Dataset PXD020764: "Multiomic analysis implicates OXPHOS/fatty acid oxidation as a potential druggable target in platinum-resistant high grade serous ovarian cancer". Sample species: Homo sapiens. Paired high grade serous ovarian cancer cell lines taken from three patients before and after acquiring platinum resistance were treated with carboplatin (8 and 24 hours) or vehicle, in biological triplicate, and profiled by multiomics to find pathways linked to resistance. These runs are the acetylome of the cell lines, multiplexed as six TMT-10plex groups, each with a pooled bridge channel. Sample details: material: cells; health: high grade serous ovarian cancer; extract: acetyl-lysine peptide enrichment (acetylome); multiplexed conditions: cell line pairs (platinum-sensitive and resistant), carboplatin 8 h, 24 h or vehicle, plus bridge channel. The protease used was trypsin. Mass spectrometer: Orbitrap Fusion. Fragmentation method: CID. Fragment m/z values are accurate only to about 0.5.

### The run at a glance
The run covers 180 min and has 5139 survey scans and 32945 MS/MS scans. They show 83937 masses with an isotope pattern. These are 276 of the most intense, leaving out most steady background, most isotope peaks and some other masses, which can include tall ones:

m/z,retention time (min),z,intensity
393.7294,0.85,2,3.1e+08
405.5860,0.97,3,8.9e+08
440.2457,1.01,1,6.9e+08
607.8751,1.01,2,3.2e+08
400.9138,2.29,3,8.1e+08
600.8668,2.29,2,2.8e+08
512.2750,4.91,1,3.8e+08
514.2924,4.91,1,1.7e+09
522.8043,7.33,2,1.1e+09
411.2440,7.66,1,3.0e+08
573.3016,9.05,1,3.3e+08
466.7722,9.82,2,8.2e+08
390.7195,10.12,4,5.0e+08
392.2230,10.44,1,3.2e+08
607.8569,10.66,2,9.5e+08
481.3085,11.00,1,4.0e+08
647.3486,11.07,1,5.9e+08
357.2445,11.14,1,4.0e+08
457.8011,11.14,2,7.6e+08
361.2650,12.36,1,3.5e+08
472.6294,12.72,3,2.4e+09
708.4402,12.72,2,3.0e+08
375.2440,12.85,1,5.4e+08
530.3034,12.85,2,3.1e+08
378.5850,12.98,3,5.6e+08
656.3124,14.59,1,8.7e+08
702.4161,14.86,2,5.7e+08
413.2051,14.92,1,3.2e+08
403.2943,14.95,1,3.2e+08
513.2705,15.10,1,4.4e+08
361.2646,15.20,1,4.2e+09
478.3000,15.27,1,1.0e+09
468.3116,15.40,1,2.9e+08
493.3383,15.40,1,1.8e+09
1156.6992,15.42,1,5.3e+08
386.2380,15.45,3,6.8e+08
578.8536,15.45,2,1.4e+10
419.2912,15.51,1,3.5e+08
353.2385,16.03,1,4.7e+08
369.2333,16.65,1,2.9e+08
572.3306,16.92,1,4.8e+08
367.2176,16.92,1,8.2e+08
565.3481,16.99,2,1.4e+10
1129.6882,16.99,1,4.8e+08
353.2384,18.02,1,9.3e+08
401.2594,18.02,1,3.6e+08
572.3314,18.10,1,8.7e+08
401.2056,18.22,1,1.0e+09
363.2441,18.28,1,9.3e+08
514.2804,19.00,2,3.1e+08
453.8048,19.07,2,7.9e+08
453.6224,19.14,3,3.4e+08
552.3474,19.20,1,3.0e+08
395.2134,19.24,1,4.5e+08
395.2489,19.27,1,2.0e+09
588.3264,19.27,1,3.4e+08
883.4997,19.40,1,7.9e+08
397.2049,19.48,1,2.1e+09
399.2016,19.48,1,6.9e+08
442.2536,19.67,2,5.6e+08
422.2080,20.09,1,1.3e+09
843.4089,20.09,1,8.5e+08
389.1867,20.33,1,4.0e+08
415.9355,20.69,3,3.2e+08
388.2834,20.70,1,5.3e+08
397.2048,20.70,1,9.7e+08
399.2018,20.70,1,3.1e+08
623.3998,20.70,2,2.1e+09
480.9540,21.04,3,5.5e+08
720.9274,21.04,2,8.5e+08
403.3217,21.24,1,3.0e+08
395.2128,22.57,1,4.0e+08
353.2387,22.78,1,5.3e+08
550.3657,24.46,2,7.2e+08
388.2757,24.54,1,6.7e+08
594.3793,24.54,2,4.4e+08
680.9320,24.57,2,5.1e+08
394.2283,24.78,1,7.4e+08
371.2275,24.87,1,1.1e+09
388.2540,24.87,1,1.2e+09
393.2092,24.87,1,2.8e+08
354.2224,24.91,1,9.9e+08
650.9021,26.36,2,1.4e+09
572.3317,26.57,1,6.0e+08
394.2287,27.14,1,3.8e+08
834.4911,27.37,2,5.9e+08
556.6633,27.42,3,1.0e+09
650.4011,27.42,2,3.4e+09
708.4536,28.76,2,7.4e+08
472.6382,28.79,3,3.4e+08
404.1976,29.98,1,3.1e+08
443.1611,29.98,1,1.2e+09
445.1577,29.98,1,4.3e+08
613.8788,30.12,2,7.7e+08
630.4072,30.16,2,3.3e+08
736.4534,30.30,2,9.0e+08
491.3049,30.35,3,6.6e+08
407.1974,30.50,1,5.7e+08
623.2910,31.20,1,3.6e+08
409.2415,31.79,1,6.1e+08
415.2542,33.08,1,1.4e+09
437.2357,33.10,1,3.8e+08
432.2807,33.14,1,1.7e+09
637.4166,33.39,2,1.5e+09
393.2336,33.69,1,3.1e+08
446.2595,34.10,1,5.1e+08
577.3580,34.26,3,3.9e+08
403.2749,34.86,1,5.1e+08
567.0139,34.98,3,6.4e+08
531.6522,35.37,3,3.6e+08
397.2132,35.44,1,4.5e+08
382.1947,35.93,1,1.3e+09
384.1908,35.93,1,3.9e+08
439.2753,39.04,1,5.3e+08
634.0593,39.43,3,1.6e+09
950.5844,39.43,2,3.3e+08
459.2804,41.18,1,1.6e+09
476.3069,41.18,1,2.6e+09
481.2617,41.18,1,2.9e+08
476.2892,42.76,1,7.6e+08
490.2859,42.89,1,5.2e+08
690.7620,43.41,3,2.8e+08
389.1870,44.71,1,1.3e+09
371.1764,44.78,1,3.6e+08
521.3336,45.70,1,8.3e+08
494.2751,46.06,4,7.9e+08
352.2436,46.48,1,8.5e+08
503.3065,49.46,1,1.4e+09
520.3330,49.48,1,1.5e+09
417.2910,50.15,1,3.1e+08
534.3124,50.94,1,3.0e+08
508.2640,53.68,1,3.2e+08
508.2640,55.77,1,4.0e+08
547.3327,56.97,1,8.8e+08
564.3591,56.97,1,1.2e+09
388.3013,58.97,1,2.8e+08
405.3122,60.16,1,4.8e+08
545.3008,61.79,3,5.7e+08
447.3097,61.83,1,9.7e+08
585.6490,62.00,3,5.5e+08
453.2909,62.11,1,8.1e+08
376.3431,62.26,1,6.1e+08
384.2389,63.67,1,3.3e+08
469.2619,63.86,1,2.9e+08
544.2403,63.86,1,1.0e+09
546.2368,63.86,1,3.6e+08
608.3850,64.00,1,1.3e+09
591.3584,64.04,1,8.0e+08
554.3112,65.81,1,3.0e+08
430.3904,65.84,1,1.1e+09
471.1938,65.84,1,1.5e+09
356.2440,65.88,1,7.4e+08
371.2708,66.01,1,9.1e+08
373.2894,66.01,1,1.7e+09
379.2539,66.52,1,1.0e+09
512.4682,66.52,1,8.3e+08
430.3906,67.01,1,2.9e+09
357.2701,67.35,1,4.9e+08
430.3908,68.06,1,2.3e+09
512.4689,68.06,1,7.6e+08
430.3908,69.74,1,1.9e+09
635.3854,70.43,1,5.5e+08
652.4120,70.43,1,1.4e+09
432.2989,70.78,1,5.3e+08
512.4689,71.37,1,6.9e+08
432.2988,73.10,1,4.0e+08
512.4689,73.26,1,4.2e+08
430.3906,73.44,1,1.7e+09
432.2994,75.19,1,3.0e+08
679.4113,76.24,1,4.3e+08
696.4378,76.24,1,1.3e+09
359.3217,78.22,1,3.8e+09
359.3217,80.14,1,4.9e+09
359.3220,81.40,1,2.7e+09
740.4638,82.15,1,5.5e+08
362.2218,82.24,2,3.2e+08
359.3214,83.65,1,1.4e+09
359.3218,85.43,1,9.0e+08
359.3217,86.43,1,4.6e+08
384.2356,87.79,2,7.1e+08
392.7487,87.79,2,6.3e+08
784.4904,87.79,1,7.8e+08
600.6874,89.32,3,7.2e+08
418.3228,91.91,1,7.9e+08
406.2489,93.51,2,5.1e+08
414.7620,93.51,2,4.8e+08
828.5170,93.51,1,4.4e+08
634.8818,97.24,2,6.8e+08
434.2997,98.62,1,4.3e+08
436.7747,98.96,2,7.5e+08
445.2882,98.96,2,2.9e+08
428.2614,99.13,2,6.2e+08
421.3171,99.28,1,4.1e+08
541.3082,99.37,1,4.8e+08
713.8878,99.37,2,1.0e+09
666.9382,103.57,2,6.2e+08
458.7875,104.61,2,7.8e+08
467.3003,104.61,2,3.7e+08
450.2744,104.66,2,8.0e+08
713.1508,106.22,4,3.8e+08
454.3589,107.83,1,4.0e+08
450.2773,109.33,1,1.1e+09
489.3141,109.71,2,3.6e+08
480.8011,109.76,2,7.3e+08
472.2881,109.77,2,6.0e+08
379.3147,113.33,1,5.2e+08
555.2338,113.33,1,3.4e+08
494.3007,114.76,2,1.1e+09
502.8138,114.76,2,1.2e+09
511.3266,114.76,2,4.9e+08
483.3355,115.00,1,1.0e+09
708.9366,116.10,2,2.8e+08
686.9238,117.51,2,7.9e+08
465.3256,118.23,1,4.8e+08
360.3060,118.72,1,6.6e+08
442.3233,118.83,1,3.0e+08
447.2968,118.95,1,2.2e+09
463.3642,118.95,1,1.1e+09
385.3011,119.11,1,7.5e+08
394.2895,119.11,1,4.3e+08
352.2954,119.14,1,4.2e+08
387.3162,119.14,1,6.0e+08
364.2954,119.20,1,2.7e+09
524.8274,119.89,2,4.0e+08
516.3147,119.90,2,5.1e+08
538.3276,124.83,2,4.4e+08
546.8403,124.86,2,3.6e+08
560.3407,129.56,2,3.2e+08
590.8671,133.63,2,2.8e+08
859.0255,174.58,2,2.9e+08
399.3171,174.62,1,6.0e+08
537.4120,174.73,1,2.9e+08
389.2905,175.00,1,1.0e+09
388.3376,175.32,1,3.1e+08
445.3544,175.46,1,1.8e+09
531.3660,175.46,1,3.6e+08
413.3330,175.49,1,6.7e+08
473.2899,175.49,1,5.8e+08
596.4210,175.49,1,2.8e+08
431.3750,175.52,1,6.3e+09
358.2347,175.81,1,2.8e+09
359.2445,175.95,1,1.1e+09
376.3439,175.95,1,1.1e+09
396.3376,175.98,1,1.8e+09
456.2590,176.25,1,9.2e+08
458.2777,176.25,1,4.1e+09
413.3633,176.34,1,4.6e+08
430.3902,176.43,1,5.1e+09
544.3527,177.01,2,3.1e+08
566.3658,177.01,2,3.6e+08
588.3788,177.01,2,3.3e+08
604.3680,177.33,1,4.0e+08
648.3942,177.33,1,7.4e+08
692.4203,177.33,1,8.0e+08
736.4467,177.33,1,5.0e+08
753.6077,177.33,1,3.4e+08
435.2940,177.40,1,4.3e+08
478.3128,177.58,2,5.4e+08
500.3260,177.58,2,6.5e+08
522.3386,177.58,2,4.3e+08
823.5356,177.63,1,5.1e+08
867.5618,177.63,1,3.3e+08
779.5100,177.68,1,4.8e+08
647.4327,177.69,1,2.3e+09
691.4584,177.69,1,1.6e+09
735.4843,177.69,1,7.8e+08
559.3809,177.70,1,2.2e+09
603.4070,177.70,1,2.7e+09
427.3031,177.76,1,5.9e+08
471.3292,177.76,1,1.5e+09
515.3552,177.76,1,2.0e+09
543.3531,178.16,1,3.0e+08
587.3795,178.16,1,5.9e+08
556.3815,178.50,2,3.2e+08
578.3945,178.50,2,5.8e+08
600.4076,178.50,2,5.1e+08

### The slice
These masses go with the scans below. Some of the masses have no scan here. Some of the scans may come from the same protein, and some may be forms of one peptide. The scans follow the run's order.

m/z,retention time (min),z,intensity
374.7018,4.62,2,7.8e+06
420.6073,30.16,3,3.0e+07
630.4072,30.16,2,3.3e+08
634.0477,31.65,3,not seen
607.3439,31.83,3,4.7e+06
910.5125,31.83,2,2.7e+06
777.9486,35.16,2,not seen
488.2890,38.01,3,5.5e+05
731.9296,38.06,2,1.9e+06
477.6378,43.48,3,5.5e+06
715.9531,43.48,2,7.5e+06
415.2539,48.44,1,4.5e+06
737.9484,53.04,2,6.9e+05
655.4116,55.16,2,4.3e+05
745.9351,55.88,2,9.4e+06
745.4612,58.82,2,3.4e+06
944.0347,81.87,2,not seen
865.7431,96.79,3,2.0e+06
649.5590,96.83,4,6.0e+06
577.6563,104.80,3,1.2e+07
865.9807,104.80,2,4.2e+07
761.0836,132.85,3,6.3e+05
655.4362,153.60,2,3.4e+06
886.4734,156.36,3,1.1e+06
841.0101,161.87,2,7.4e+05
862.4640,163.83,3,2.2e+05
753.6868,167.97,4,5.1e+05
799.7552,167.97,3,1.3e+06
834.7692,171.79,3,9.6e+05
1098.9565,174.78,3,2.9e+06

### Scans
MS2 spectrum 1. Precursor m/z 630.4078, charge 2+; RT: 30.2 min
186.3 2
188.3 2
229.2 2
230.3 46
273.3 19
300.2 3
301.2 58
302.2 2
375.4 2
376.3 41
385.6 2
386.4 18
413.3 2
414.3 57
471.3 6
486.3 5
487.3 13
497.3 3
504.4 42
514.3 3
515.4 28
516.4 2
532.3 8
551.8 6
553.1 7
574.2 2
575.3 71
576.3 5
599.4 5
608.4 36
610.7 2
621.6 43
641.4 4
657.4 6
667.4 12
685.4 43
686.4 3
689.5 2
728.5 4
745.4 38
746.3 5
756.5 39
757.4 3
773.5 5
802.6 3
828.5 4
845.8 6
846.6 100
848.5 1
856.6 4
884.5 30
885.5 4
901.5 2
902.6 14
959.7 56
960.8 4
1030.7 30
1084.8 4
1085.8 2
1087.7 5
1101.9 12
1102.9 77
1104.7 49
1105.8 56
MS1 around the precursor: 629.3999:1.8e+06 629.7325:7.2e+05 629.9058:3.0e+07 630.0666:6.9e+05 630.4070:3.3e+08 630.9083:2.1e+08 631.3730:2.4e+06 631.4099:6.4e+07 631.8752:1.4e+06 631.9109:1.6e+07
Annotation: 376.3 y1 +K(tmt); 504.4 y2 +Q; 575.3 y3 +A; 745.4 y4 +K(ac); 846.6 y5 +T; 959.7 y6 +I; 301.2 b1 +(tmt)-A; 414.3 b2 +I; 515.4 b3 +T; 685.4 b4 +K(ac); 756.5 b5 +A; 884.5 b6 +Q; 486.3 y2-18; 828.5 y5-18; 471.3 y6-18^2; 497.3 b3-18; 667.4 b4-18; 273.3 a1; 386.4 a2; 657.4 a4; 856.6 a6; 487.3 a3 or y2-17; 621.6 precursor-18^2; 516.4 b3 isotope; 576.3 y3 isotope; 686.4 b4 isotope; 746.3 y4 isotope; 757.4 b5 isotope; 885.5 b6 isotope; 960.8 y6 isotope
Assignment: (tmt)-AITK(ac)AQK(tmt)
Probability correct: 0.99
Alternative assignments: none
From: Histone H2B type 1-B (H2BC3, P33778)

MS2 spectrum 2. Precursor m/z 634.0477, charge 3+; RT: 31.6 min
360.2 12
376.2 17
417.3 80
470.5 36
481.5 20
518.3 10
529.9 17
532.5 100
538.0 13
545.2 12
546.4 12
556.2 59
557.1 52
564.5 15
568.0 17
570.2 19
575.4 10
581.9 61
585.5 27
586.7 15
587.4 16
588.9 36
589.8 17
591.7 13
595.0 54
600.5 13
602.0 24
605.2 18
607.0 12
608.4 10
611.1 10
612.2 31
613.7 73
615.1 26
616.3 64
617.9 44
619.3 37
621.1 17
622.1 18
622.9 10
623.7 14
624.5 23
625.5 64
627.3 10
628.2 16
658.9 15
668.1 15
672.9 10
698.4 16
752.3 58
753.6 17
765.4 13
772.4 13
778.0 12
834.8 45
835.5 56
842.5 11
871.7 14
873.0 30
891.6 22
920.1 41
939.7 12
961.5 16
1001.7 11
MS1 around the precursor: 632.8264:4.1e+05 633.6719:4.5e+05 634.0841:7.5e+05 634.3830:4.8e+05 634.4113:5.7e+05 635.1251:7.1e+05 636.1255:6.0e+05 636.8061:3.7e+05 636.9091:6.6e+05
Annotation: 376.2 y1 +K(tmt); 842.5 y5; 939.7 y6 +P; 470.5 y6^2; 591.7 y8^2 +DQ; 587.4 b1 +(tmt)-K(tmt); 417.3 b3^2 +MD; 961.5 b4 +Q; 481.5 b4^2; 529.9 b5^2 +P; 628.2 precursor-18^3
Assignment: (tmt)-K(tmt)MDQPPQAK(ac)K(tmt)
Probability correct: 0.98
Alternative assignments: none
From: Heat shock 70 kDa protein 4 (HSPA4, P34932)

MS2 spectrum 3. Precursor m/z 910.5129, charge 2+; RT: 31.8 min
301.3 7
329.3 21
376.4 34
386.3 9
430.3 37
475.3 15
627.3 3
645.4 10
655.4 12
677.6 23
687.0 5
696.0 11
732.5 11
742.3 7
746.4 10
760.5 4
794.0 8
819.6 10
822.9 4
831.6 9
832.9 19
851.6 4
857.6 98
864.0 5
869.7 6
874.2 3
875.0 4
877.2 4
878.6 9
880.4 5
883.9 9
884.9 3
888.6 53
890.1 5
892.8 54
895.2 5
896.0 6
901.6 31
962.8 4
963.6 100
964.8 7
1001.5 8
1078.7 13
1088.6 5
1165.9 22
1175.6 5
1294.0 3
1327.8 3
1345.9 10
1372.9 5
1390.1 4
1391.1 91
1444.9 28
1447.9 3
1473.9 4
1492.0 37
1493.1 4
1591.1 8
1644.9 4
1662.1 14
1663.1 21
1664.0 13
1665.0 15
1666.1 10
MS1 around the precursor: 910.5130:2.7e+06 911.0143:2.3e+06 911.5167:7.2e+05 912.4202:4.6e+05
Annotation: 376.4 y1 +K(tmt); 475.3 y2 +V; 645.4 y3 +K(ac); 732.5 y4 +S; 819.6 y5 +S; 963.6 y7 +GS; 1078.7 y8 +D; 1165.9 y9 +S; 1391.1 y11 +PQ; 696.0 y11^2; 1492.0 y12 +T; 746.4 y12^2; 329.3 b1 +(tmt)-V; 430.3 b2 +T; 655.4 b4 +PQ; 742.3 b5 +S; 857.6 b6 +D; 1001.5 b8 +GS; 1088.6 b9 +S; 1175.6 b10 +S; 1345.9 b11 +K(ac); 1444.9 b12 +V; 1372.9 y11-18; 687.0 y11-18^2; 1473.9 y12-18; 1327.8 b11-18; 301.3 a1; 901.6 precursor-18^2; 964.8 y7 isotope; 1493.1 y12 isotope
Assignment: (tmt)-VTPQSDGSSSK(ac)VK(tmt)
Probability correct: 0.99
Alternative assignments: none
From: Heat shock 70 kDa protein 4 (HSPA4, P34932)

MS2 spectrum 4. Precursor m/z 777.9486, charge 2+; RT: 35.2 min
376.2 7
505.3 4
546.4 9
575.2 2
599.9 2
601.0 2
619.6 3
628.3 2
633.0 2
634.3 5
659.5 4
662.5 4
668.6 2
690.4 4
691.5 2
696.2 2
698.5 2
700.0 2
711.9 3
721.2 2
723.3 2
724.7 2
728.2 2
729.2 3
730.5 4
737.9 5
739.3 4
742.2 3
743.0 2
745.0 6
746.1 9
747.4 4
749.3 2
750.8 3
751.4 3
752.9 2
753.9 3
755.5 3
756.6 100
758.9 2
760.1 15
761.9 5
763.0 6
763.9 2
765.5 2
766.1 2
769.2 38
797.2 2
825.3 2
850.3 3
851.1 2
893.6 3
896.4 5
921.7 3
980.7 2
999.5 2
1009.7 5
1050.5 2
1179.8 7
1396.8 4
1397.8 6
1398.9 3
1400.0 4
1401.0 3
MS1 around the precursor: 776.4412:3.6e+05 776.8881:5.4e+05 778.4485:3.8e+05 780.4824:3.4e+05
Annotation: 376.2 y1 +K(tmt); 546.4 y2 +K(ac); 659.5 y3 +I; 730.5 y4 +A; 893.6 y5 +Y; 980.7 y6 +S; 575.2 b4; 662.5 b5 +S; 825.3 b6 +Y; 896.4 b7 +A; 1009.7 b8 +I; 1179.8 b9 +K(ac); 769.2 precursor-18^2
Assignment: (tmt)-GSSNSYAIK(ac)K(tmt)
Probability correct: 0.99
Alternative assignments: none
From: Small ribosomal subunit protein uS7 (RPS5, P46782)

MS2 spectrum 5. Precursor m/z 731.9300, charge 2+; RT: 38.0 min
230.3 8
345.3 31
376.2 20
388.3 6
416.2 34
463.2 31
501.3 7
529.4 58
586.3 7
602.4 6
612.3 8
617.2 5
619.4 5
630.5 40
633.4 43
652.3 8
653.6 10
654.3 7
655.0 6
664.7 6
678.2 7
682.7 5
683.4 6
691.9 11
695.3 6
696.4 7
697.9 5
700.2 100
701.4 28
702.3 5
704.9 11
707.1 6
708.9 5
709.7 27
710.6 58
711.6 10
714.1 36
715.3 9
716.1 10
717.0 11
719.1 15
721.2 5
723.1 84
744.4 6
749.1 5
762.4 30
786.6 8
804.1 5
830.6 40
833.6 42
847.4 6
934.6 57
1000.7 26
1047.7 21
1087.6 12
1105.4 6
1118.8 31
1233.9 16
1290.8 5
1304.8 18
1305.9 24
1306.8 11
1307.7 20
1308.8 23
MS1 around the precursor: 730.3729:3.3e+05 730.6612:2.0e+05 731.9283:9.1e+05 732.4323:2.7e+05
Annotation: 376.2 y1 +K(tmt); 463.2 y2 +S; 633.4 y3 +K(ac); 762.4 y4 +E; 833.6 y5 +A; 934.6 y6 +T; 1047.7 y7 +L; 1118.8 y8 +A; 345.3 b1 +(tmt)-D; 416.2 b2 +A; 529.4 b3 +L; 630.5 b4 +T; 830.6 b6 +AE; 1000.7 b7 +K(ac); 1087.6 b8 +S; 744.4 y4-18; 612.3 b4-18; 683.4 b5-18; 388.3 a2; 501.3 a3; 602.4 a4; 723.1 precursor-18^2
Assignment: (tmt)-DALTAEK(ac)SK(tmt)
Probability correct: 0.99
Alternative assignments: none
From: Calcyclin-binding protein (CACYBP, Q9HB71)

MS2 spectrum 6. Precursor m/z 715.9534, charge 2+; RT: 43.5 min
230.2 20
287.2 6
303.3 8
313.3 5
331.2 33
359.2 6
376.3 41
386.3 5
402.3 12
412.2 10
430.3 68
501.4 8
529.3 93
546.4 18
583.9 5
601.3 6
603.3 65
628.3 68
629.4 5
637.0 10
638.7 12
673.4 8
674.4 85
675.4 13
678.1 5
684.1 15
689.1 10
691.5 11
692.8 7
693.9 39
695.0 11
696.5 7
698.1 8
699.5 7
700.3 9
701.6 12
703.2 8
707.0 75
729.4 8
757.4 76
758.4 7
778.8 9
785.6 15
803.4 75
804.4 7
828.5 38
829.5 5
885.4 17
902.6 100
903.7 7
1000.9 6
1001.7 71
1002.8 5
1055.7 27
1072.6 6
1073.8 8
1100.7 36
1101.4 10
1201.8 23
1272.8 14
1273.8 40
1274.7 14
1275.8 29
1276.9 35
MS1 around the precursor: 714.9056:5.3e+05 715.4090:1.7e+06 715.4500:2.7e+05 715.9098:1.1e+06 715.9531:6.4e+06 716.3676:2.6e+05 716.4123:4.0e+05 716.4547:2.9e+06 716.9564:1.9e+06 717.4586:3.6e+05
Annotation: 376.3 y1 +K(tmt); 546.4 y2 +K(ac); 603.3 y3 +G; 674.4 y4 +A; 803.4 y5 +E; 902.6 y6 +V; 1001.7 y7 +V; 1100.7 y8 +V; 331.2 b1 +(tmt)-T; 430.3 b2 +V; 529.3 b3 +V; 628.3 b4 +V; 757.4 b5 +E; 828.5 b6 +A; 885.4 b7 +G; 1055.7 b8 +K(ac); 359.2 y1-17; 785.6 y5-18; 412.2 b2-18; 303.3 a1; 501.4 a3; 729.4 a5; 402.3 a2 or y5^2; 707.0 precursor-18^2; 629.4 b4 isotope; 675.4 y4 isotope; 758.4 b5 isotope; 804.4 y5 isotope; 829.5 b6 isotope; 903.7 y6 isotope; 1002.8 y7 isotope
Assignment: (tmt)-TVVVEAGK(ac)K(tmt)
Probability correct: 0.99
Alternative assignments: none
From: TOX high mobility group box family member 4 (TOX4, O94842)

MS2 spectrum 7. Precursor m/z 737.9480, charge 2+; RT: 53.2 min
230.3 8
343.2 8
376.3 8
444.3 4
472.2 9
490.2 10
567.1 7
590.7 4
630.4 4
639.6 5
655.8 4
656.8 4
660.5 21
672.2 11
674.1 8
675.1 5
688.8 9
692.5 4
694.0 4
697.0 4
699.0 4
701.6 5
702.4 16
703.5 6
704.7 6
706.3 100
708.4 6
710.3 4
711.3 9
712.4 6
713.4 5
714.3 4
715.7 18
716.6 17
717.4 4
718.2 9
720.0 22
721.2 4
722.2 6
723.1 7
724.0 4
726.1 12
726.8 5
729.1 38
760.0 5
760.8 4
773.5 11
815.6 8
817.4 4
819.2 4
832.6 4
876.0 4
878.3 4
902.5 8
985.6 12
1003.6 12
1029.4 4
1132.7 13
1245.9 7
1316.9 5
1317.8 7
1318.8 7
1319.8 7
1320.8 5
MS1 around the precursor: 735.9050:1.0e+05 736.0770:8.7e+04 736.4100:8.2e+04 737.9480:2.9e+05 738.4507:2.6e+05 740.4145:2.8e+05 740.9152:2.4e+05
Annotation: 376.3 y1 +K(tmt); 490.2 y2 +N; 660.5 y3 +K(ac); 773.5 y4 +I; 902.5 y5 +E; 1003.6 y6 +T; 1132.7 y7 +E; 343.2 b1 +(tmt)-I; 472.2 b2 +E; 702.4 b4 +TE; 815.6 b5 +I; 985.6 b6 +K(ac); 444.3 a2; 729.1 precursor-18^2; 703.5 b4 isotope
Assignment: (tmt)-IETEIK(ac)NK(tmt)
Probability correct: 0.99
Alternative assignments: none
From: Calcyclin-binding protein (CACYBP, Q9HB71)

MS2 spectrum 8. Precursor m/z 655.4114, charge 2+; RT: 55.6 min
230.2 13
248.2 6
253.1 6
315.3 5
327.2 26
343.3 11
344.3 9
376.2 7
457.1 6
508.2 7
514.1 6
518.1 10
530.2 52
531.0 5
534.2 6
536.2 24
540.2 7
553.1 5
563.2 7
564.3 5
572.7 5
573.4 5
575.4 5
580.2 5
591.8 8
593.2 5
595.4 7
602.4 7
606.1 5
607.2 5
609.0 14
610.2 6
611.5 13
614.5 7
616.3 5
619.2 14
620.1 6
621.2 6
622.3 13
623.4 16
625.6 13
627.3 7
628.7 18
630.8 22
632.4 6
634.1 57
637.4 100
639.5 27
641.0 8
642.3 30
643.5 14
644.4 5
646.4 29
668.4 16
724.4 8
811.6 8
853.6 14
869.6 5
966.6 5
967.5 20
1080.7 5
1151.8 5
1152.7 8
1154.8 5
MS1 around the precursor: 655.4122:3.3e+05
Annotation: 668.4 y5; 853.6 y7 +GQ; 966.6 y8 +L; 457.1 b2 +(tmt)-NL; 514.1 b3 +G; 642.3 b4 +Q; 614.5 a4; 646.4 precursor-18^2
Assignment: (tmt)-NLGQPIK(ac)IR
Probability correct: 0.90
Alternative assignments: none
From: Heat shock 70 kDa protein 4 (HSPA4, P34932)

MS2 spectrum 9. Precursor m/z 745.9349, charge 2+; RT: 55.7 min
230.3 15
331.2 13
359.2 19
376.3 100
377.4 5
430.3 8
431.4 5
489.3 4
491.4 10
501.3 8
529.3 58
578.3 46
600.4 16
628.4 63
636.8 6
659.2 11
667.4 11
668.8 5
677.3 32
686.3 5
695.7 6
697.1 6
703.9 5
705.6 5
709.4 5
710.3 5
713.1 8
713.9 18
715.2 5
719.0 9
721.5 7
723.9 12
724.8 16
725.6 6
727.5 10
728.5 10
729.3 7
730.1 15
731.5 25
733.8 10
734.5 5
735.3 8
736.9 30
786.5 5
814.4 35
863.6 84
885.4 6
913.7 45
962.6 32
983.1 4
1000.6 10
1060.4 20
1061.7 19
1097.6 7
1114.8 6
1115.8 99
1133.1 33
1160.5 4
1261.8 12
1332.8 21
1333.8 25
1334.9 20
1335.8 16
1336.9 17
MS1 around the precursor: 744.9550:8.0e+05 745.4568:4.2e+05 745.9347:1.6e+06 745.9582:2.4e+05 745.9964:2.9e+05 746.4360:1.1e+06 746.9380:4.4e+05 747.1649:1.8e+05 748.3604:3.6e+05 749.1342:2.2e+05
Annotation: 376.3 y1 +K(tmt); 491.4 y2 +D; 578.3 y3 +S; 677.3 y4 +V; 863.6 y5 +W; 962.6 y6 +V; 359.2 b1 +(tmt)-E; 529.3 b2 +K(ac); 628.4 b3 +V; 814.4 b4 +W; 913.7 b5 +V; 1000.6 b6 +S; 1115.8 b7 +D; 1114.8 y7-18; 1097.6 b7-18; 331.2 a1; 501.3 a2; 600.4 a3; 786.5 a4; 736.9 precursor-18^2; 377.4 y1 isotope
Assignment: (tmt)-EK(ac)VWVSDK(tmt)
Probability correct: 0.99
Alternative assignments: none
From: Xaa-Pro aminopeptidase 1 (XPNPEP1, Q9NQW7)

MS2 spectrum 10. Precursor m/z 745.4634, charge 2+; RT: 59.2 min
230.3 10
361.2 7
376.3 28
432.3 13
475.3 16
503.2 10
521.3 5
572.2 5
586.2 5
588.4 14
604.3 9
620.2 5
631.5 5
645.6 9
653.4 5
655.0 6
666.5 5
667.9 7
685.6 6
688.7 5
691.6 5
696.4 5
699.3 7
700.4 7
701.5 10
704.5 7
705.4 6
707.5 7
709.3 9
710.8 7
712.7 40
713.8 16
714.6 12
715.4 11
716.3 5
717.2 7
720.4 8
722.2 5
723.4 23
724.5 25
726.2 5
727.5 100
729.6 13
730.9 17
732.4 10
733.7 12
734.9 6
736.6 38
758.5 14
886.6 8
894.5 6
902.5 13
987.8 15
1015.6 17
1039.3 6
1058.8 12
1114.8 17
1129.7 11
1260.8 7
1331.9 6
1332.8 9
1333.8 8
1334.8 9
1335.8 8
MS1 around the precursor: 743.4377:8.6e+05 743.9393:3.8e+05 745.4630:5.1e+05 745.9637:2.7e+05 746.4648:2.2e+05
Annotation: 376.3 y1 +K(tmt); 588.4 y3 +LV; 758.5 y4 +K(ac); 886.6 y5 +Q; 987.8 y6 +T; 1058.8 y7 +A; 1129.7 y8 +A; 361.2 b1 +(tmt)-M; 432.3 b2 +A; 503.2 b3 +A; 604.3 b4 +T; 732.4 b5 +Q; 902.5 b6 +K(ac); 1015.6 b7 +L; 1114.8 b8 +V; 586.2 b4-18; 704.5 a5; 475.3 y2 or a3; 736.6 precursor-18^2
Assignment: (tmt)-MAATQK(ac)LVK(tmt)
Probability correct: 0.99
Alternative assignments: none
From: AN1-type zinc finger protein 1 (ZFAND1, Q8TCF1)

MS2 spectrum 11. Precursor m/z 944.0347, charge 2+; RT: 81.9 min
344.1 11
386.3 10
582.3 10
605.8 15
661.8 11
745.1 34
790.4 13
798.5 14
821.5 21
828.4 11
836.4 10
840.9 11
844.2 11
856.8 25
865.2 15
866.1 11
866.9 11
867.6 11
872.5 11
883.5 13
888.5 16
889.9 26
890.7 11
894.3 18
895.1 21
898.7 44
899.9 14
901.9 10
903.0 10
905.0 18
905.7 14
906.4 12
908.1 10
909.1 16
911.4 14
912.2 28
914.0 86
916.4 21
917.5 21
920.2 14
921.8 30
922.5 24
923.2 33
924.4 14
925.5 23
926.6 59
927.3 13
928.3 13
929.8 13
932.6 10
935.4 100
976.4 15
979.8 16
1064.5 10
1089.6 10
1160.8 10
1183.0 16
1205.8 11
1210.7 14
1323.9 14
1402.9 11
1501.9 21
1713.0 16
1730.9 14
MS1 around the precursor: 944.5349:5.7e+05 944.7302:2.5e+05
Annotation: 790.4 y7; 976.4 y8 +W; 1089.6 y9 +I; 1160.8 y10 +A; 1402.9 y12 +NQ; 1501.9 y13 +V; 386.3 b1 +(tmt)-R; 798.5 b5; 911.4 b6 +I; 1210.7 b8 +WL; 1323.9 b9 +L; 1713.0 b13; 582.3 b3-17; 894.3 b6-17; 883.5 a6; 935.4 precursor-18^2
Assignment: (tmt)-RVNQAIWLLC(cam)TGAR
Probability correct: 0.99
Alternative assignments: none
From: Small ribosomal subunit protein uS7 (RPS5, P46782)

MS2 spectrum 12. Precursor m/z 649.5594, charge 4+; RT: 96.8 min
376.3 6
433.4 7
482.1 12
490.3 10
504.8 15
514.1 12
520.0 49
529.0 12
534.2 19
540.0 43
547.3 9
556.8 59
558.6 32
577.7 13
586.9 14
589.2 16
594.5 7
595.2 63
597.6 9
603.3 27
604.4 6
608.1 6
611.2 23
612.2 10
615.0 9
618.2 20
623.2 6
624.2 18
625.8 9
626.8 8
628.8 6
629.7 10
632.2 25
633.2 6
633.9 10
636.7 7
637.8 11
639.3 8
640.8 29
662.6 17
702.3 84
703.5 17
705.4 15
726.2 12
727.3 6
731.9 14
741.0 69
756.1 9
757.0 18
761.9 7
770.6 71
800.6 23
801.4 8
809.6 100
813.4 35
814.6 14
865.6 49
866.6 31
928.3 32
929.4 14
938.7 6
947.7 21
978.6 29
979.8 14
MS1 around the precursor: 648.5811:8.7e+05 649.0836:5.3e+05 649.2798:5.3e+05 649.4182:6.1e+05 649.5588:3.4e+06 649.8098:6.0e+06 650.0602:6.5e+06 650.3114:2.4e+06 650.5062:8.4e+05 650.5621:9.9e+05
Annotation: 482.1 y3 +FC(cam)R; 611.2 y4 +E; 726.2 y5 +D; 813.4 y6 +S; 928.3 y7 +D; 597.6 y9^2 +HQ; 741.0 y12^2 +GDD; 809.6 y13^2 +H; 540.0 y13^3; 947.7 y15^2 +YL; 632.2 y15^3; 490.3 b2 +(tmt)-FL; 603.3 b3 +L; 865.6 b5 +VY; 978.6 b6 +L; 558.6 b7^2 +H; 586.9 b8^2 +G; 770.6 b11^2 +DDH; 556.8 b12^3 +Q; 595.2 b13^3 +D; 702.3 b10^2 or b4; 604.4 b3 isotope; 612.2 y4 isotope; 727.3 y5 isotope; 866.6 b5 isotope; 929.4 y7 isotope
Assignment: (tmt)-FLLVYLHGDDHQDSDEFC(cam)R
Probability correct: 0.99
Alternative assignments: none
From: FAS-associated factor 2 (FAF2, Q96CS3)

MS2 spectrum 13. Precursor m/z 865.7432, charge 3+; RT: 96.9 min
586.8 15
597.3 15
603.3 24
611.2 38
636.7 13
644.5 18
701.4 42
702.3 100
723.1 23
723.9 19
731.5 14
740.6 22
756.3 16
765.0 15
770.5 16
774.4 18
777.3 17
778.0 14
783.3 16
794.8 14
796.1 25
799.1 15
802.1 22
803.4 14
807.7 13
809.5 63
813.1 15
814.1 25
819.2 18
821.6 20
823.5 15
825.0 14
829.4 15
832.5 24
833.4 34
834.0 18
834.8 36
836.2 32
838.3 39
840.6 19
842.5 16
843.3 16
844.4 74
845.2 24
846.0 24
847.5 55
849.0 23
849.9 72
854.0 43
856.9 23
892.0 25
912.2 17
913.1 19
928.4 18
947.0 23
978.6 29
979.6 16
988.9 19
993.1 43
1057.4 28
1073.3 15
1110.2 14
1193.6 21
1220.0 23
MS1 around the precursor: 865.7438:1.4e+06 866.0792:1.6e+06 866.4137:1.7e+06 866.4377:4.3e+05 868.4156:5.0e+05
The same neutral mass as scan 12, at another charge and at about the same time. Recurring here: scan 12's b6, b8^2, b11^2, y4, y6, y7, y9^2 and y13^2.
Annotation: 611.2 y4; 813.1 y6 +SD; 928.4 y7 +D; 597.3 y9^2 +HQ; 809.5 y13^2; 1110.2 y18^2; 603.3 b3 +(tmt)-FLL; 978.6 b6 +VYL; 586.8 b8^2 +HG; 644.5 b9^2 +D; 770.5 b11^2 +DH; 834.8 b12^2 +Q; 892.0 b13^2 +D; 993.1 b15^2 +SD; 1057.4 b16^2 +E; 847.5 b5-18; 702.3 b4 or b10^2; 740.6 y12^2 or y18^3; 979.6 b6 isotope
Assignment: (tmt)-FLLVYLHGDDHQDSDEFC(cam)R
Probability correct: 0.99
Alternative assignments: none
From: FAS-associated factor 2 (FAF2, Q96CS3)

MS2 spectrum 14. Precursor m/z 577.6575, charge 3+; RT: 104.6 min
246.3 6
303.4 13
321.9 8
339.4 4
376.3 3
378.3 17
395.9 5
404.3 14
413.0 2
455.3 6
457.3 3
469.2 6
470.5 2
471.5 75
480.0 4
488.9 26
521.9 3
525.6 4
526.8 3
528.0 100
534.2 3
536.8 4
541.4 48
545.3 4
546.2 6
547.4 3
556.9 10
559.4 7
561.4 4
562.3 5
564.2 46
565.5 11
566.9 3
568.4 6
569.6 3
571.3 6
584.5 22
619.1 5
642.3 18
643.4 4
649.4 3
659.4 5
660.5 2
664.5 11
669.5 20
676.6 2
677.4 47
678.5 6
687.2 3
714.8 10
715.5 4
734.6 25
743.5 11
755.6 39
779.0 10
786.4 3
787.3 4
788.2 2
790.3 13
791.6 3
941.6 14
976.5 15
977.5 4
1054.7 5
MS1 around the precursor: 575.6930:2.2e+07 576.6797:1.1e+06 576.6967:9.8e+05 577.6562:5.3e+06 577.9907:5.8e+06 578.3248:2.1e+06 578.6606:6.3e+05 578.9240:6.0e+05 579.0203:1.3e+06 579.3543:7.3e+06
Compared with scan 11, this peptide measures about 156.10 Da lighter. Recurring here: scan 11's y7 and y8. Moved by the same mass: scan 11's b5 to 642.3 (b4 here), b6 to 755.6 (b5 here), b8 to 1054.7 (b7 here).
Annotation: 246.3 y2 +AR; 303.4 y3 +G; 404.3 y4 +T; 564.2 y5 +C(cam); 677.4 y6 +L; 339.4 y6^2; 790.3 y7 +L; 395.9 y7^2; 976.5 y8 +W; 488.9 y8^2; 545.3 y9^2 +I; 571.3 b3 +(tmt)-VNQ; 642.3 b4 +A; 321.9 b4^2; 755.6 b5 +I; 378.3 b5^2; 941.6 b6 +W; 471.5 b6^2; 1054.7 b7 +L; 528.0 b7^2; 584.5 b8^2 +L; 664.5 b9^2 +C(cam); 714.8 b10^2 +T; 743.5 b11^2 +G; 779.0 b12^2 +A; 546.2 y5-18; 734.6 b11-18^2; 643.4 b4 isotope; 678.5 y6 isotope; 977.5 y8 isotope
Assignment: (tmt)-VNQAIWLLC(cam)TGAR
Probability correct: 0.99
Alternative assignments: none
From: Small ribosomal subunit protein uS7 (RPS5, P46782)

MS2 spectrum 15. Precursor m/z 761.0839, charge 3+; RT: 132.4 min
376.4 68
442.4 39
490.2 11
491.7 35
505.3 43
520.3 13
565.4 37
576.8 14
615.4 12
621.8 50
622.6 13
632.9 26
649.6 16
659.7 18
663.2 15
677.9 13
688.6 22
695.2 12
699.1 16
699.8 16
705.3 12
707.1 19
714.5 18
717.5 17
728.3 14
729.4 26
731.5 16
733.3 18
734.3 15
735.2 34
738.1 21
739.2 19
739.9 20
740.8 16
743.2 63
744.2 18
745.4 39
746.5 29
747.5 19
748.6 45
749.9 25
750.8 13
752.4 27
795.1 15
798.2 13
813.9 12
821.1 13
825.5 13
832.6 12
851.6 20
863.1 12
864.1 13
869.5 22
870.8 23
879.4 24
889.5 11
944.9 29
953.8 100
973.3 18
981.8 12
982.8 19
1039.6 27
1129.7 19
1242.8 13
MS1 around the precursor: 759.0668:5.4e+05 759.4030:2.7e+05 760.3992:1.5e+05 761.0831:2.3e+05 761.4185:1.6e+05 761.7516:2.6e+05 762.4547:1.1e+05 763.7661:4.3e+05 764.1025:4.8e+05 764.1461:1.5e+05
Annotation: 376.4 y1 +K(tmt); 505.3 y2 +E; 879.4 y5 +DMQ; 1039.6 y6 +C(cam); 520.3 y6^2; 576.8 y7^2 +L; 707.1 y9^2 +LF; 442.4 b2 +(tmt)-VL; 869.5 b7; 982.8 b8 +L; 491.7 b8^2; 1129.7 b9 +F; 565.4 b9^2; 1242.8 b10 +L; 621.8 b10^2; 953.8 b15^2; 615.4 y3-18; 752.4 b6-18; 851.6 b7-18
Assignment: (tmt)-VLPGSSVLFLC(cam)DMQEK(tmt)
Probability correct: 0.99
Alternative assignments: none
From: Isochorismatase domain-containing protein 2 (ISOC2, Q96AB3)

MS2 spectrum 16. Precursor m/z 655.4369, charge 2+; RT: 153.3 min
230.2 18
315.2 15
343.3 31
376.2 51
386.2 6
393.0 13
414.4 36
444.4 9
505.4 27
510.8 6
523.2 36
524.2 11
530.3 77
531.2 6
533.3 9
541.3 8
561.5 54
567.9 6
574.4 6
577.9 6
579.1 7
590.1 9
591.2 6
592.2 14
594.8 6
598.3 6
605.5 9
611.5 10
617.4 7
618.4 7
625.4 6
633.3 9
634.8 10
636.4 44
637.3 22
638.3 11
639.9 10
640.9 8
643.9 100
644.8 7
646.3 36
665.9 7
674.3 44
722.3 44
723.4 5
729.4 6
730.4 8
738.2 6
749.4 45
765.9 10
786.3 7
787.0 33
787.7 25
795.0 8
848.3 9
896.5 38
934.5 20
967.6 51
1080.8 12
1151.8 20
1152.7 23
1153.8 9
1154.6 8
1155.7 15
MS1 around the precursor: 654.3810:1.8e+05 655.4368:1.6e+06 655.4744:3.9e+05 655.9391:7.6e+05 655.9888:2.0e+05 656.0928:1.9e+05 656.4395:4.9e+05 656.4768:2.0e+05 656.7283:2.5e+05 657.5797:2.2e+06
Annotation: 376.2 y1 +K(tmt); 523.2 y2 +F; 636.4 y3 +L; 749.4 y4 +L; 896.5 y5 +F; 967.6 y6 +A; 343.3 b1 +(tmt)-L; 414.4 b2 +A; 561.5 b3 +F; 674.3 b4 +L; 787.7 b5 +L; 934.5 b6 +F; 505.4 y2-18; 315.2 a1; 386.2 a2; 533.3 a3; 646.3 precursor-18^2; 524.2 y2 isotope; 637.3 y3 isotope
Assignment: (tmt)-LAFLLFK(tmt)
Probability correct: 0.99
Alternative assignments: none
From: Large ribosomal subunit protein mL38 (MRPL38, Q96DV4)

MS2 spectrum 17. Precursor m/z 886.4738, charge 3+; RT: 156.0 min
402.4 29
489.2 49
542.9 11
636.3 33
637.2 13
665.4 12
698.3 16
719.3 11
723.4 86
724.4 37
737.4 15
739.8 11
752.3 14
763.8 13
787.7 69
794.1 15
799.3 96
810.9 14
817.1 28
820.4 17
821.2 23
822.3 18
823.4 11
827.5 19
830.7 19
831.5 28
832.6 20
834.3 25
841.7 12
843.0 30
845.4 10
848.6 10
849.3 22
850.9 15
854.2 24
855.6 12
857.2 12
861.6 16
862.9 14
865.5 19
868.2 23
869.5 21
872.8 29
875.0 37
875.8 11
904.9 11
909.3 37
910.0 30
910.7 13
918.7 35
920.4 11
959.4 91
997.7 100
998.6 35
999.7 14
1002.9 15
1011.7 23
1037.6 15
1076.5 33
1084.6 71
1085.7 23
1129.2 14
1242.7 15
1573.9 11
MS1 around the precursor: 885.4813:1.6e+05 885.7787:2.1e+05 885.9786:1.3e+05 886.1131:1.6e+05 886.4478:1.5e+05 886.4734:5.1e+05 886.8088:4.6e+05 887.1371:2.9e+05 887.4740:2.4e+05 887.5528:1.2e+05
Annotation: 402.4 y3 +GK(ac)R; 489.2 y4 +S; 636.3 y5 +F; 723.4 y6 +S; 909.3 y8 +SV; 1037.6 y9 +Q; 1573.9 y13; 787.7 y13^2; 698.3 b4; 827.5 b5 +E; 997.7 b7 +GI; 1084.6 b8 +S; 737.4 b11^2 +PEY; 810.9 b12^2 +F; 875.0 b13^2 +Q; 918.7 b14^2 +S; 1011.7 b16^2 +VS; 637.2 y5 isotope; 724.4 y6 isotope; 998.6 b7 isotope; 1085.7 b8 isotope
Assignment: (tmt)-ILELEGISPEYFQSVSFSGK(ac)R
Probability correct: 0.99
Alternative assignments: none
From: MAP3K12-binding inhibitory protein 1 (MBIP, Q9NS73)

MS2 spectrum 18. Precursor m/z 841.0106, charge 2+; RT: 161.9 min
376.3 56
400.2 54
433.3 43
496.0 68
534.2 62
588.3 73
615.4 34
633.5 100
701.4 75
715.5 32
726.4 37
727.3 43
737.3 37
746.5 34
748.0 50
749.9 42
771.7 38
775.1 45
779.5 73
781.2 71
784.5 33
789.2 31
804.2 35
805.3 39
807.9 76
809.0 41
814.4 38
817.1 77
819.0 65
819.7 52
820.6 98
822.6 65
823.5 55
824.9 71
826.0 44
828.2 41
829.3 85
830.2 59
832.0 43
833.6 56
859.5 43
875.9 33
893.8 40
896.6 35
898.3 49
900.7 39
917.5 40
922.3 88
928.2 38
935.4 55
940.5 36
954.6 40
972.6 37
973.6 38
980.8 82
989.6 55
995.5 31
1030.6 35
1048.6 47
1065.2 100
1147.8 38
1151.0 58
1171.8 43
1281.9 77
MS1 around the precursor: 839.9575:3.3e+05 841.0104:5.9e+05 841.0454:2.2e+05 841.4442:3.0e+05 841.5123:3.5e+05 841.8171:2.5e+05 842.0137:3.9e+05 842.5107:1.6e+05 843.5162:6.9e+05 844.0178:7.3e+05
Annotation: 376.3 y1 +K(tmt); 433.3 y2 +G; 534.2 y3 +T; 633.5 y4 +V; 746.5 y5 +L; 833.6 y6 +S; 980.8 y7 +F; 1151.0 y9 +GI; 1281.9 y10 +M; 400.2 b2 +(tmt)-AV; 588.3 b4 +MG; 701.4 b5 +I; 1048.6 b8 +FSL; 1147.8 b9 +V; 832.0 precursor-18^2
Assignment: (tmt)-AVMGIFSLVTGK(tmt)
Probability correct: 0.99
Alternative assignments: none
From: Glutamine-dependent NAD(+) synthetase (NADSYN1, Q6IA69)

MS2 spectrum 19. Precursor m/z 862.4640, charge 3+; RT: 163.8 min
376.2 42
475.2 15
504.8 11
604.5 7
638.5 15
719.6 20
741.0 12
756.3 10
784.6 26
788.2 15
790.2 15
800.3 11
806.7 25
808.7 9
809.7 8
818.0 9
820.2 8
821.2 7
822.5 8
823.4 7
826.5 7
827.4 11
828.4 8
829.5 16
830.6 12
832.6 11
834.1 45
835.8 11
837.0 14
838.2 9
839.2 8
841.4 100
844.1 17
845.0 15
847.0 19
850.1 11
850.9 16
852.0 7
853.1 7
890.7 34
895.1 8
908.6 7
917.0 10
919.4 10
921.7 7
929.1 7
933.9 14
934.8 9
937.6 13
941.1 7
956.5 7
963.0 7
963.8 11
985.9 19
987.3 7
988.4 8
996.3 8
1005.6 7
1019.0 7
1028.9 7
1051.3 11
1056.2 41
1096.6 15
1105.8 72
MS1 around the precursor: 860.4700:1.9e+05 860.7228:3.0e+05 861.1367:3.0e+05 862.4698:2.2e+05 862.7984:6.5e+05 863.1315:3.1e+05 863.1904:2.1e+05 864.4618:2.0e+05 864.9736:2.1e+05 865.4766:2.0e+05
Annotation: 376.2 y1 +K(tmt); 475.2 y2 +V; 604.5 y3 +E; 719.6 y4 +D; 806.7 y5 +S; 919.4 y6 +L; 756.3 y11^2; 638.5 b9^2; 784.6 b11^2 +YE; 834.1 b12^2 +V; 890.7 b13^2 +L; 933.9 b14^2 +S; 1056.2 b16^2 +DE; 1105.8 b17^2 +V; 1096.6 b17-18^2
Assignment: (tmt)-EK(ac)FSQLAEAYEVLSDEVK(tmt)
Probability correct: 0.99
Alternative assignments: none
From: DnaJ homolog subfamily A member 3, mitochondrial (DNAJA3, Q96EY1)

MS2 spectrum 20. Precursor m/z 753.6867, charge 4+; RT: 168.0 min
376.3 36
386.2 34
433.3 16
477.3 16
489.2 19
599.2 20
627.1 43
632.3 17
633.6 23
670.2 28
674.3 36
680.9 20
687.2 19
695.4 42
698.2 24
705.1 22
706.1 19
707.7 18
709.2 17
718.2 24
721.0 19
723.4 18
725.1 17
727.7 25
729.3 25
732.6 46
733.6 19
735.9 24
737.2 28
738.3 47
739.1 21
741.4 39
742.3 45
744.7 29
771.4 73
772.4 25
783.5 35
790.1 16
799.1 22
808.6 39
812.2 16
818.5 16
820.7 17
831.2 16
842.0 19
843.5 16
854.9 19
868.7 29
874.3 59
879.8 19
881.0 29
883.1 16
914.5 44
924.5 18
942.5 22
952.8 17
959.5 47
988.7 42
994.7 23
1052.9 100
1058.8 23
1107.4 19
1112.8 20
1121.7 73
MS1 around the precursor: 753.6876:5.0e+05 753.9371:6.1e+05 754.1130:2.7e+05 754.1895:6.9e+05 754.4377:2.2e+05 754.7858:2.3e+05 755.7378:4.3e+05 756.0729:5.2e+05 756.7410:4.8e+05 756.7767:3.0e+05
Annotation: 376.3 y1 +K(tmt); 489.2 y2 +L; 674.3 y4 +GQ; 771.4 y5 +P; 386.2 y5^2; 695.4 y10^2; 808.6 y12^2 +LL; 874.3 y13^2 +M; 959.5 y14^2 +K(ac); 994.7 y15^2 +A; 687.2 y16^3 +A; 1058.8 y17^2 +G; 599.2 b4; 670.2 b5 +A; 783.5 b6 +L; 812.2 b14^2; 988.7 b17^2 +HSE; 1052.9 b18^2 +Q; 772.4 y5 isotope
Assignment: (tmt)-LGAQALLGAAK(ac)MLLHSEQHPGQLK(tmt)
Probability correct: 0.99
Alternative assignments: none
From: Pyrroline-5-carboxylate reductase 1, mitochondrial (PYCR1, P32322)

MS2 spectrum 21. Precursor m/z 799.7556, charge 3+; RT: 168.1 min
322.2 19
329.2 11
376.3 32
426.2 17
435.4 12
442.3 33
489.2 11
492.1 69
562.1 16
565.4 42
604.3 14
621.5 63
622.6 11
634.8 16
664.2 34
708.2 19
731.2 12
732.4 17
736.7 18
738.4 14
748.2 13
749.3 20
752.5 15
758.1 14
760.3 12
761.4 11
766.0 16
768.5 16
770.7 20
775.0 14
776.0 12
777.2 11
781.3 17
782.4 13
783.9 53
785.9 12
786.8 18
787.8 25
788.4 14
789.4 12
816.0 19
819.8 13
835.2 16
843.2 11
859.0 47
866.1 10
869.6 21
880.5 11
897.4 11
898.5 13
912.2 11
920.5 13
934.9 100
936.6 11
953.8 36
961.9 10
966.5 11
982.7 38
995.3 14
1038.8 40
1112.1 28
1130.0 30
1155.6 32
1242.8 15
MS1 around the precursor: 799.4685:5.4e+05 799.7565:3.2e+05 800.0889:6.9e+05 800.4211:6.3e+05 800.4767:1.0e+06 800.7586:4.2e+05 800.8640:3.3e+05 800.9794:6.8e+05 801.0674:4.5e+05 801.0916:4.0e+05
Relative to scan 15, the neutral mass is about 116.02 Da heavier. Recurring here: that scan's b2, b7, b8, b9^2, b10 and b15^2. Shifted by that mass, divided by the ion's charge: that scan's y2 to 621.5 (y4 here), y6 to 1155.6 (y8 here), y7^2 to 634.8 (y9^2 here).
Annotation: 322.2 y2 +FR; 621.5 y4 +EK(ac); 749.3 y5 +Q; 880.5 y6 +M; 1155.6 y8 +C(cam)D; 634.8 y9^2 +L; 329.2 b1 +(tmt)-V; 442.3 b2 +L; 770.7 b6; 869.6 b7 +V; 982.7 b8 +L; 565.4 b9^2 +F; 1242.8 b10 +L; 953.8 b15^2; 1038.8 b16^2 +K(ac); 1112.1 b17^2 +F; 752.5 b6-18; 492.1 y3 or b8^2; 622.6 y4 isotope
Assignment: (tmt)-VLPGSSVLFLC(cam)DMQEK(ac)FR
Probability correct: 0.99
Alternative assignments: none
From: Isochorismatase domain-containing protein 2 (ISOC2, Q96AB3)

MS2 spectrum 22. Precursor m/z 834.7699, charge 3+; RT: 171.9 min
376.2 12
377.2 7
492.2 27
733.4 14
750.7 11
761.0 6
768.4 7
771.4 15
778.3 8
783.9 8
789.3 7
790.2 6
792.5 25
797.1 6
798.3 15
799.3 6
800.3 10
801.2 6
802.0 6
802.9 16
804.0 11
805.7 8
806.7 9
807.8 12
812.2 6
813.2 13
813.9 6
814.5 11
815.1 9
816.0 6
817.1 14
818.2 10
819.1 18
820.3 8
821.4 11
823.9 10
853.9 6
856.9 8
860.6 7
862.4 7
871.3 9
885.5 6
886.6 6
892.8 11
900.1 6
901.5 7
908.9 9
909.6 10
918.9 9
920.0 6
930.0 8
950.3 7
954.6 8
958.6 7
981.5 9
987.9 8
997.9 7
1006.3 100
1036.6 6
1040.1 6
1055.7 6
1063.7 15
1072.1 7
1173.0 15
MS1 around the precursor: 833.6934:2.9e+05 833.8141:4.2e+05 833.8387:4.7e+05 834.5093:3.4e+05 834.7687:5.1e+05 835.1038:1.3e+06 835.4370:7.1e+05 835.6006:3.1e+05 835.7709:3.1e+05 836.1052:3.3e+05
Annotation: 733.4 y5; 1006.3 y7 +SW; 871.3 y13^2; 1063.7 y16^2 +DLR; 492.2 b2 +(tmt)-FD; 792.5 b11^2; 885.5 b12^2 +W
Assignment: (tmt)-FDLRPFLYNTSWPWQFR
Probability correct: 0.80
Alternative assignments: none
From: Glutamine-dependent NAD(+) synthetase (NADSYN1, Q6IA69), if the peptide is right

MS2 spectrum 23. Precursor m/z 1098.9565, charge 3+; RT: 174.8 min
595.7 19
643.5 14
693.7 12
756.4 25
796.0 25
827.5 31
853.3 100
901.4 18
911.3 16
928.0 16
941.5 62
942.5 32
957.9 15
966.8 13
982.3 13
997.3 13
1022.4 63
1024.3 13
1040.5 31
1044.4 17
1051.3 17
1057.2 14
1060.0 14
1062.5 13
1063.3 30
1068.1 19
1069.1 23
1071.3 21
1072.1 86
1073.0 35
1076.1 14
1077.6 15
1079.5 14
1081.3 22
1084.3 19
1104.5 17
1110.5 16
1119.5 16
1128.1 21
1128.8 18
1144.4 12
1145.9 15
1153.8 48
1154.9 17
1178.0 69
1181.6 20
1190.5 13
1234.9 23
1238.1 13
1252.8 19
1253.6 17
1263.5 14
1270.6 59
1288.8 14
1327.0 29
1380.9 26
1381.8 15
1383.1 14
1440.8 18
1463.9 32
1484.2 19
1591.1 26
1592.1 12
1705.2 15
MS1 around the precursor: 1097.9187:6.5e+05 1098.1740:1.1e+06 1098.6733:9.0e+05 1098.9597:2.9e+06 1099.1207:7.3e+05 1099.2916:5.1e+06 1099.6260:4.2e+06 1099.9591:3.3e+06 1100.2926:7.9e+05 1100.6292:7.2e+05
Annotation: 643.5 y6; 756.4 y7 +I; 941.5 y9 +NA; 1040.5 y10 +V; 1153.8 y11 +L; 1252.8 y12 +V; 1380.9 y13 +Q; 1077.6 b7; 901.4 b14^2; 1022.4 b16^2 +LQ; 1072.1 b17^2 +V; 1128.1 b18^2 +L; 1270.6 b21^2 +VNA; 1327.0 b22^2 +I; 1440.8 b24^2 +IN; 1484.2 b25^2 +S; 796.0 y15^2 or b12^2; 827.5 y8 or b5; 853.3 y16^2 or b13^2; 1178.0 b19^2 or y22^2; 1591.1 y15 or b12; 1705.2 y16 or b13; 942.5 y9 isotope; 1154.9 y11 isotope; 1253.6 y12 isotope; 1381.8 y13 isotope
Assignment: (tmt)-HAFEIIHLLTGENPLQVLVNAIINSGPR
Probability correct: 0.99
Alternative assignments: none
From: Small ribosomal subunit protein uS7 (RPS5, P46782)

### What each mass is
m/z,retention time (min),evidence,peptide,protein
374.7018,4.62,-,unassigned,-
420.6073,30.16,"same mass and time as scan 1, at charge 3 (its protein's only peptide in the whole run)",(tmt)-AITK(ac)AQK(tmt),H2BC3 (rests on one peptide)
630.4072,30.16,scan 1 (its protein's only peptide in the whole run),(tmt)-AITK(ac)AQK(tmt),H2BC3 (rests on one peptide)
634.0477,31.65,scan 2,(tmt)-K(tmt)MDQPPQAK(ac)K(tmt),HSPA4
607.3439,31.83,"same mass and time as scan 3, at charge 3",(tmt)-VTPQSDGSSSK(ac)VK(tmt),HSPA4
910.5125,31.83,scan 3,(tmt)-VTPQSDGSSSK(ac)VK(tmt),HSPA4
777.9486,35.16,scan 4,(tmt)-GSSNSYAIK(ac)K(tmt),RPS5
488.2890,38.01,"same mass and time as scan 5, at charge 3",(tmt)-DALTAEK(ac)SK(tmt),CACYBP
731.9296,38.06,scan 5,(tmt)-DALTAEK(ac)SK(tmt),CACYBP
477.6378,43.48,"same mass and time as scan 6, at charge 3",(tmt)-TVVVEAGK(ac)K(tmt),TOX4
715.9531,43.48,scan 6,(tmt)-TVVVEAGK(ac)K(tmt),TOX4
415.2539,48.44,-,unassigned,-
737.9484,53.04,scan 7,(tmt)-IETEIK(ac)NK(tmt),CACYBP
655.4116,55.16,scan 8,(tmt)-NLGQPIK(ac)IR,HSPA4
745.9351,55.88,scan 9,(tmt)-EK(ac)VWVSDK(tmt),XPNPEP1
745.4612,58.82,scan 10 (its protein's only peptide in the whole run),(tmt)-MAATQK(ac)LVK(tmt),ZFAND1 (rests on one peptide)
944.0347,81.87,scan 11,(tmt)-RVNQAIWLLC(cam)TGAR,RPS5
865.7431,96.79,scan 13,(tmt)-FLLVYLHGDDHQDSDEFC(cam)R,FAF2
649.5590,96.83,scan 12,(tmt)-FLLVYLHGDDHQDSDEFC(cam)R,FAF2
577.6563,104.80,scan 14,(tmt)-VNQAIWLLC(cam)TGAR,RPS5
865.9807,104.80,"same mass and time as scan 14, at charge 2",(tmt)-VNQAIWLLC(cam)TGAR,RPS5
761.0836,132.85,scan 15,(tmt)-VLPGSSVLFLC(cam)DMQEK(tmt),ISOC2
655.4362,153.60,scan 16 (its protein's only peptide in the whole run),(tmt)-LAFLLFK(tmt),MRPL38 (rests on one peptide)
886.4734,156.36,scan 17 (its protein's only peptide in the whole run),(tmt)-ILELEGISPEYFQSVSFSGK(ac)R,MBIP (rests on one peptide)
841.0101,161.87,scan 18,(tmt)-AVMGIFSLVTGK(tmt),NADSYN1
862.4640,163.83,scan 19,(tmt)-EK(ac)FSQLAEAYEVLSDEVK(tmt),DNAJA3
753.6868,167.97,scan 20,(tmt)-LGAQALLGAAK(ac)MLLHSEQHPGQLK(tmt),PYCR1
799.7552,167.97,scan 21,(tmt)-VLPGSSVLFLC(cam)DMQEK(ac)FR,ISOC2
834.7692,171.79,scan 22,(tmt)-FDLRPFLYNTSWPWQFR (uncertain),"NADSYN1, if the peptide is right"
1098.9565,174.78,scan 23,(tmt)-HAFEIIHLLTGENPLQVLVNAIINSGPR,RPS5

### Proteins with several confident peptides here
- Scans 2, 3 and 8: 3 peptides of Heat shock 70 kDa protein 4 (HSPA4, P34932). These scans cover residues 467-479, 560-569 and 680-688 of its 840 residues.
- Scans 4, 11, 14 and 23: 4 peptides of Small ribosomal subunit protein uS7 (RPS5, P46782). These scans cover residues 95-122, 146-159 and 183-192 of its 204 residues.
- Scans 5 and 7: 2 peptides of Calcyclin-binding protein (CACYBP, Q9HB71). These scans cover residues 27-43 of its 228 residues.
- Scans 15 and 21: 2 peptides of Isochorismatase domain-containing protein 2 (ISOC2, Q96AB3). These scans cover residues 11-28 of its 205 residues.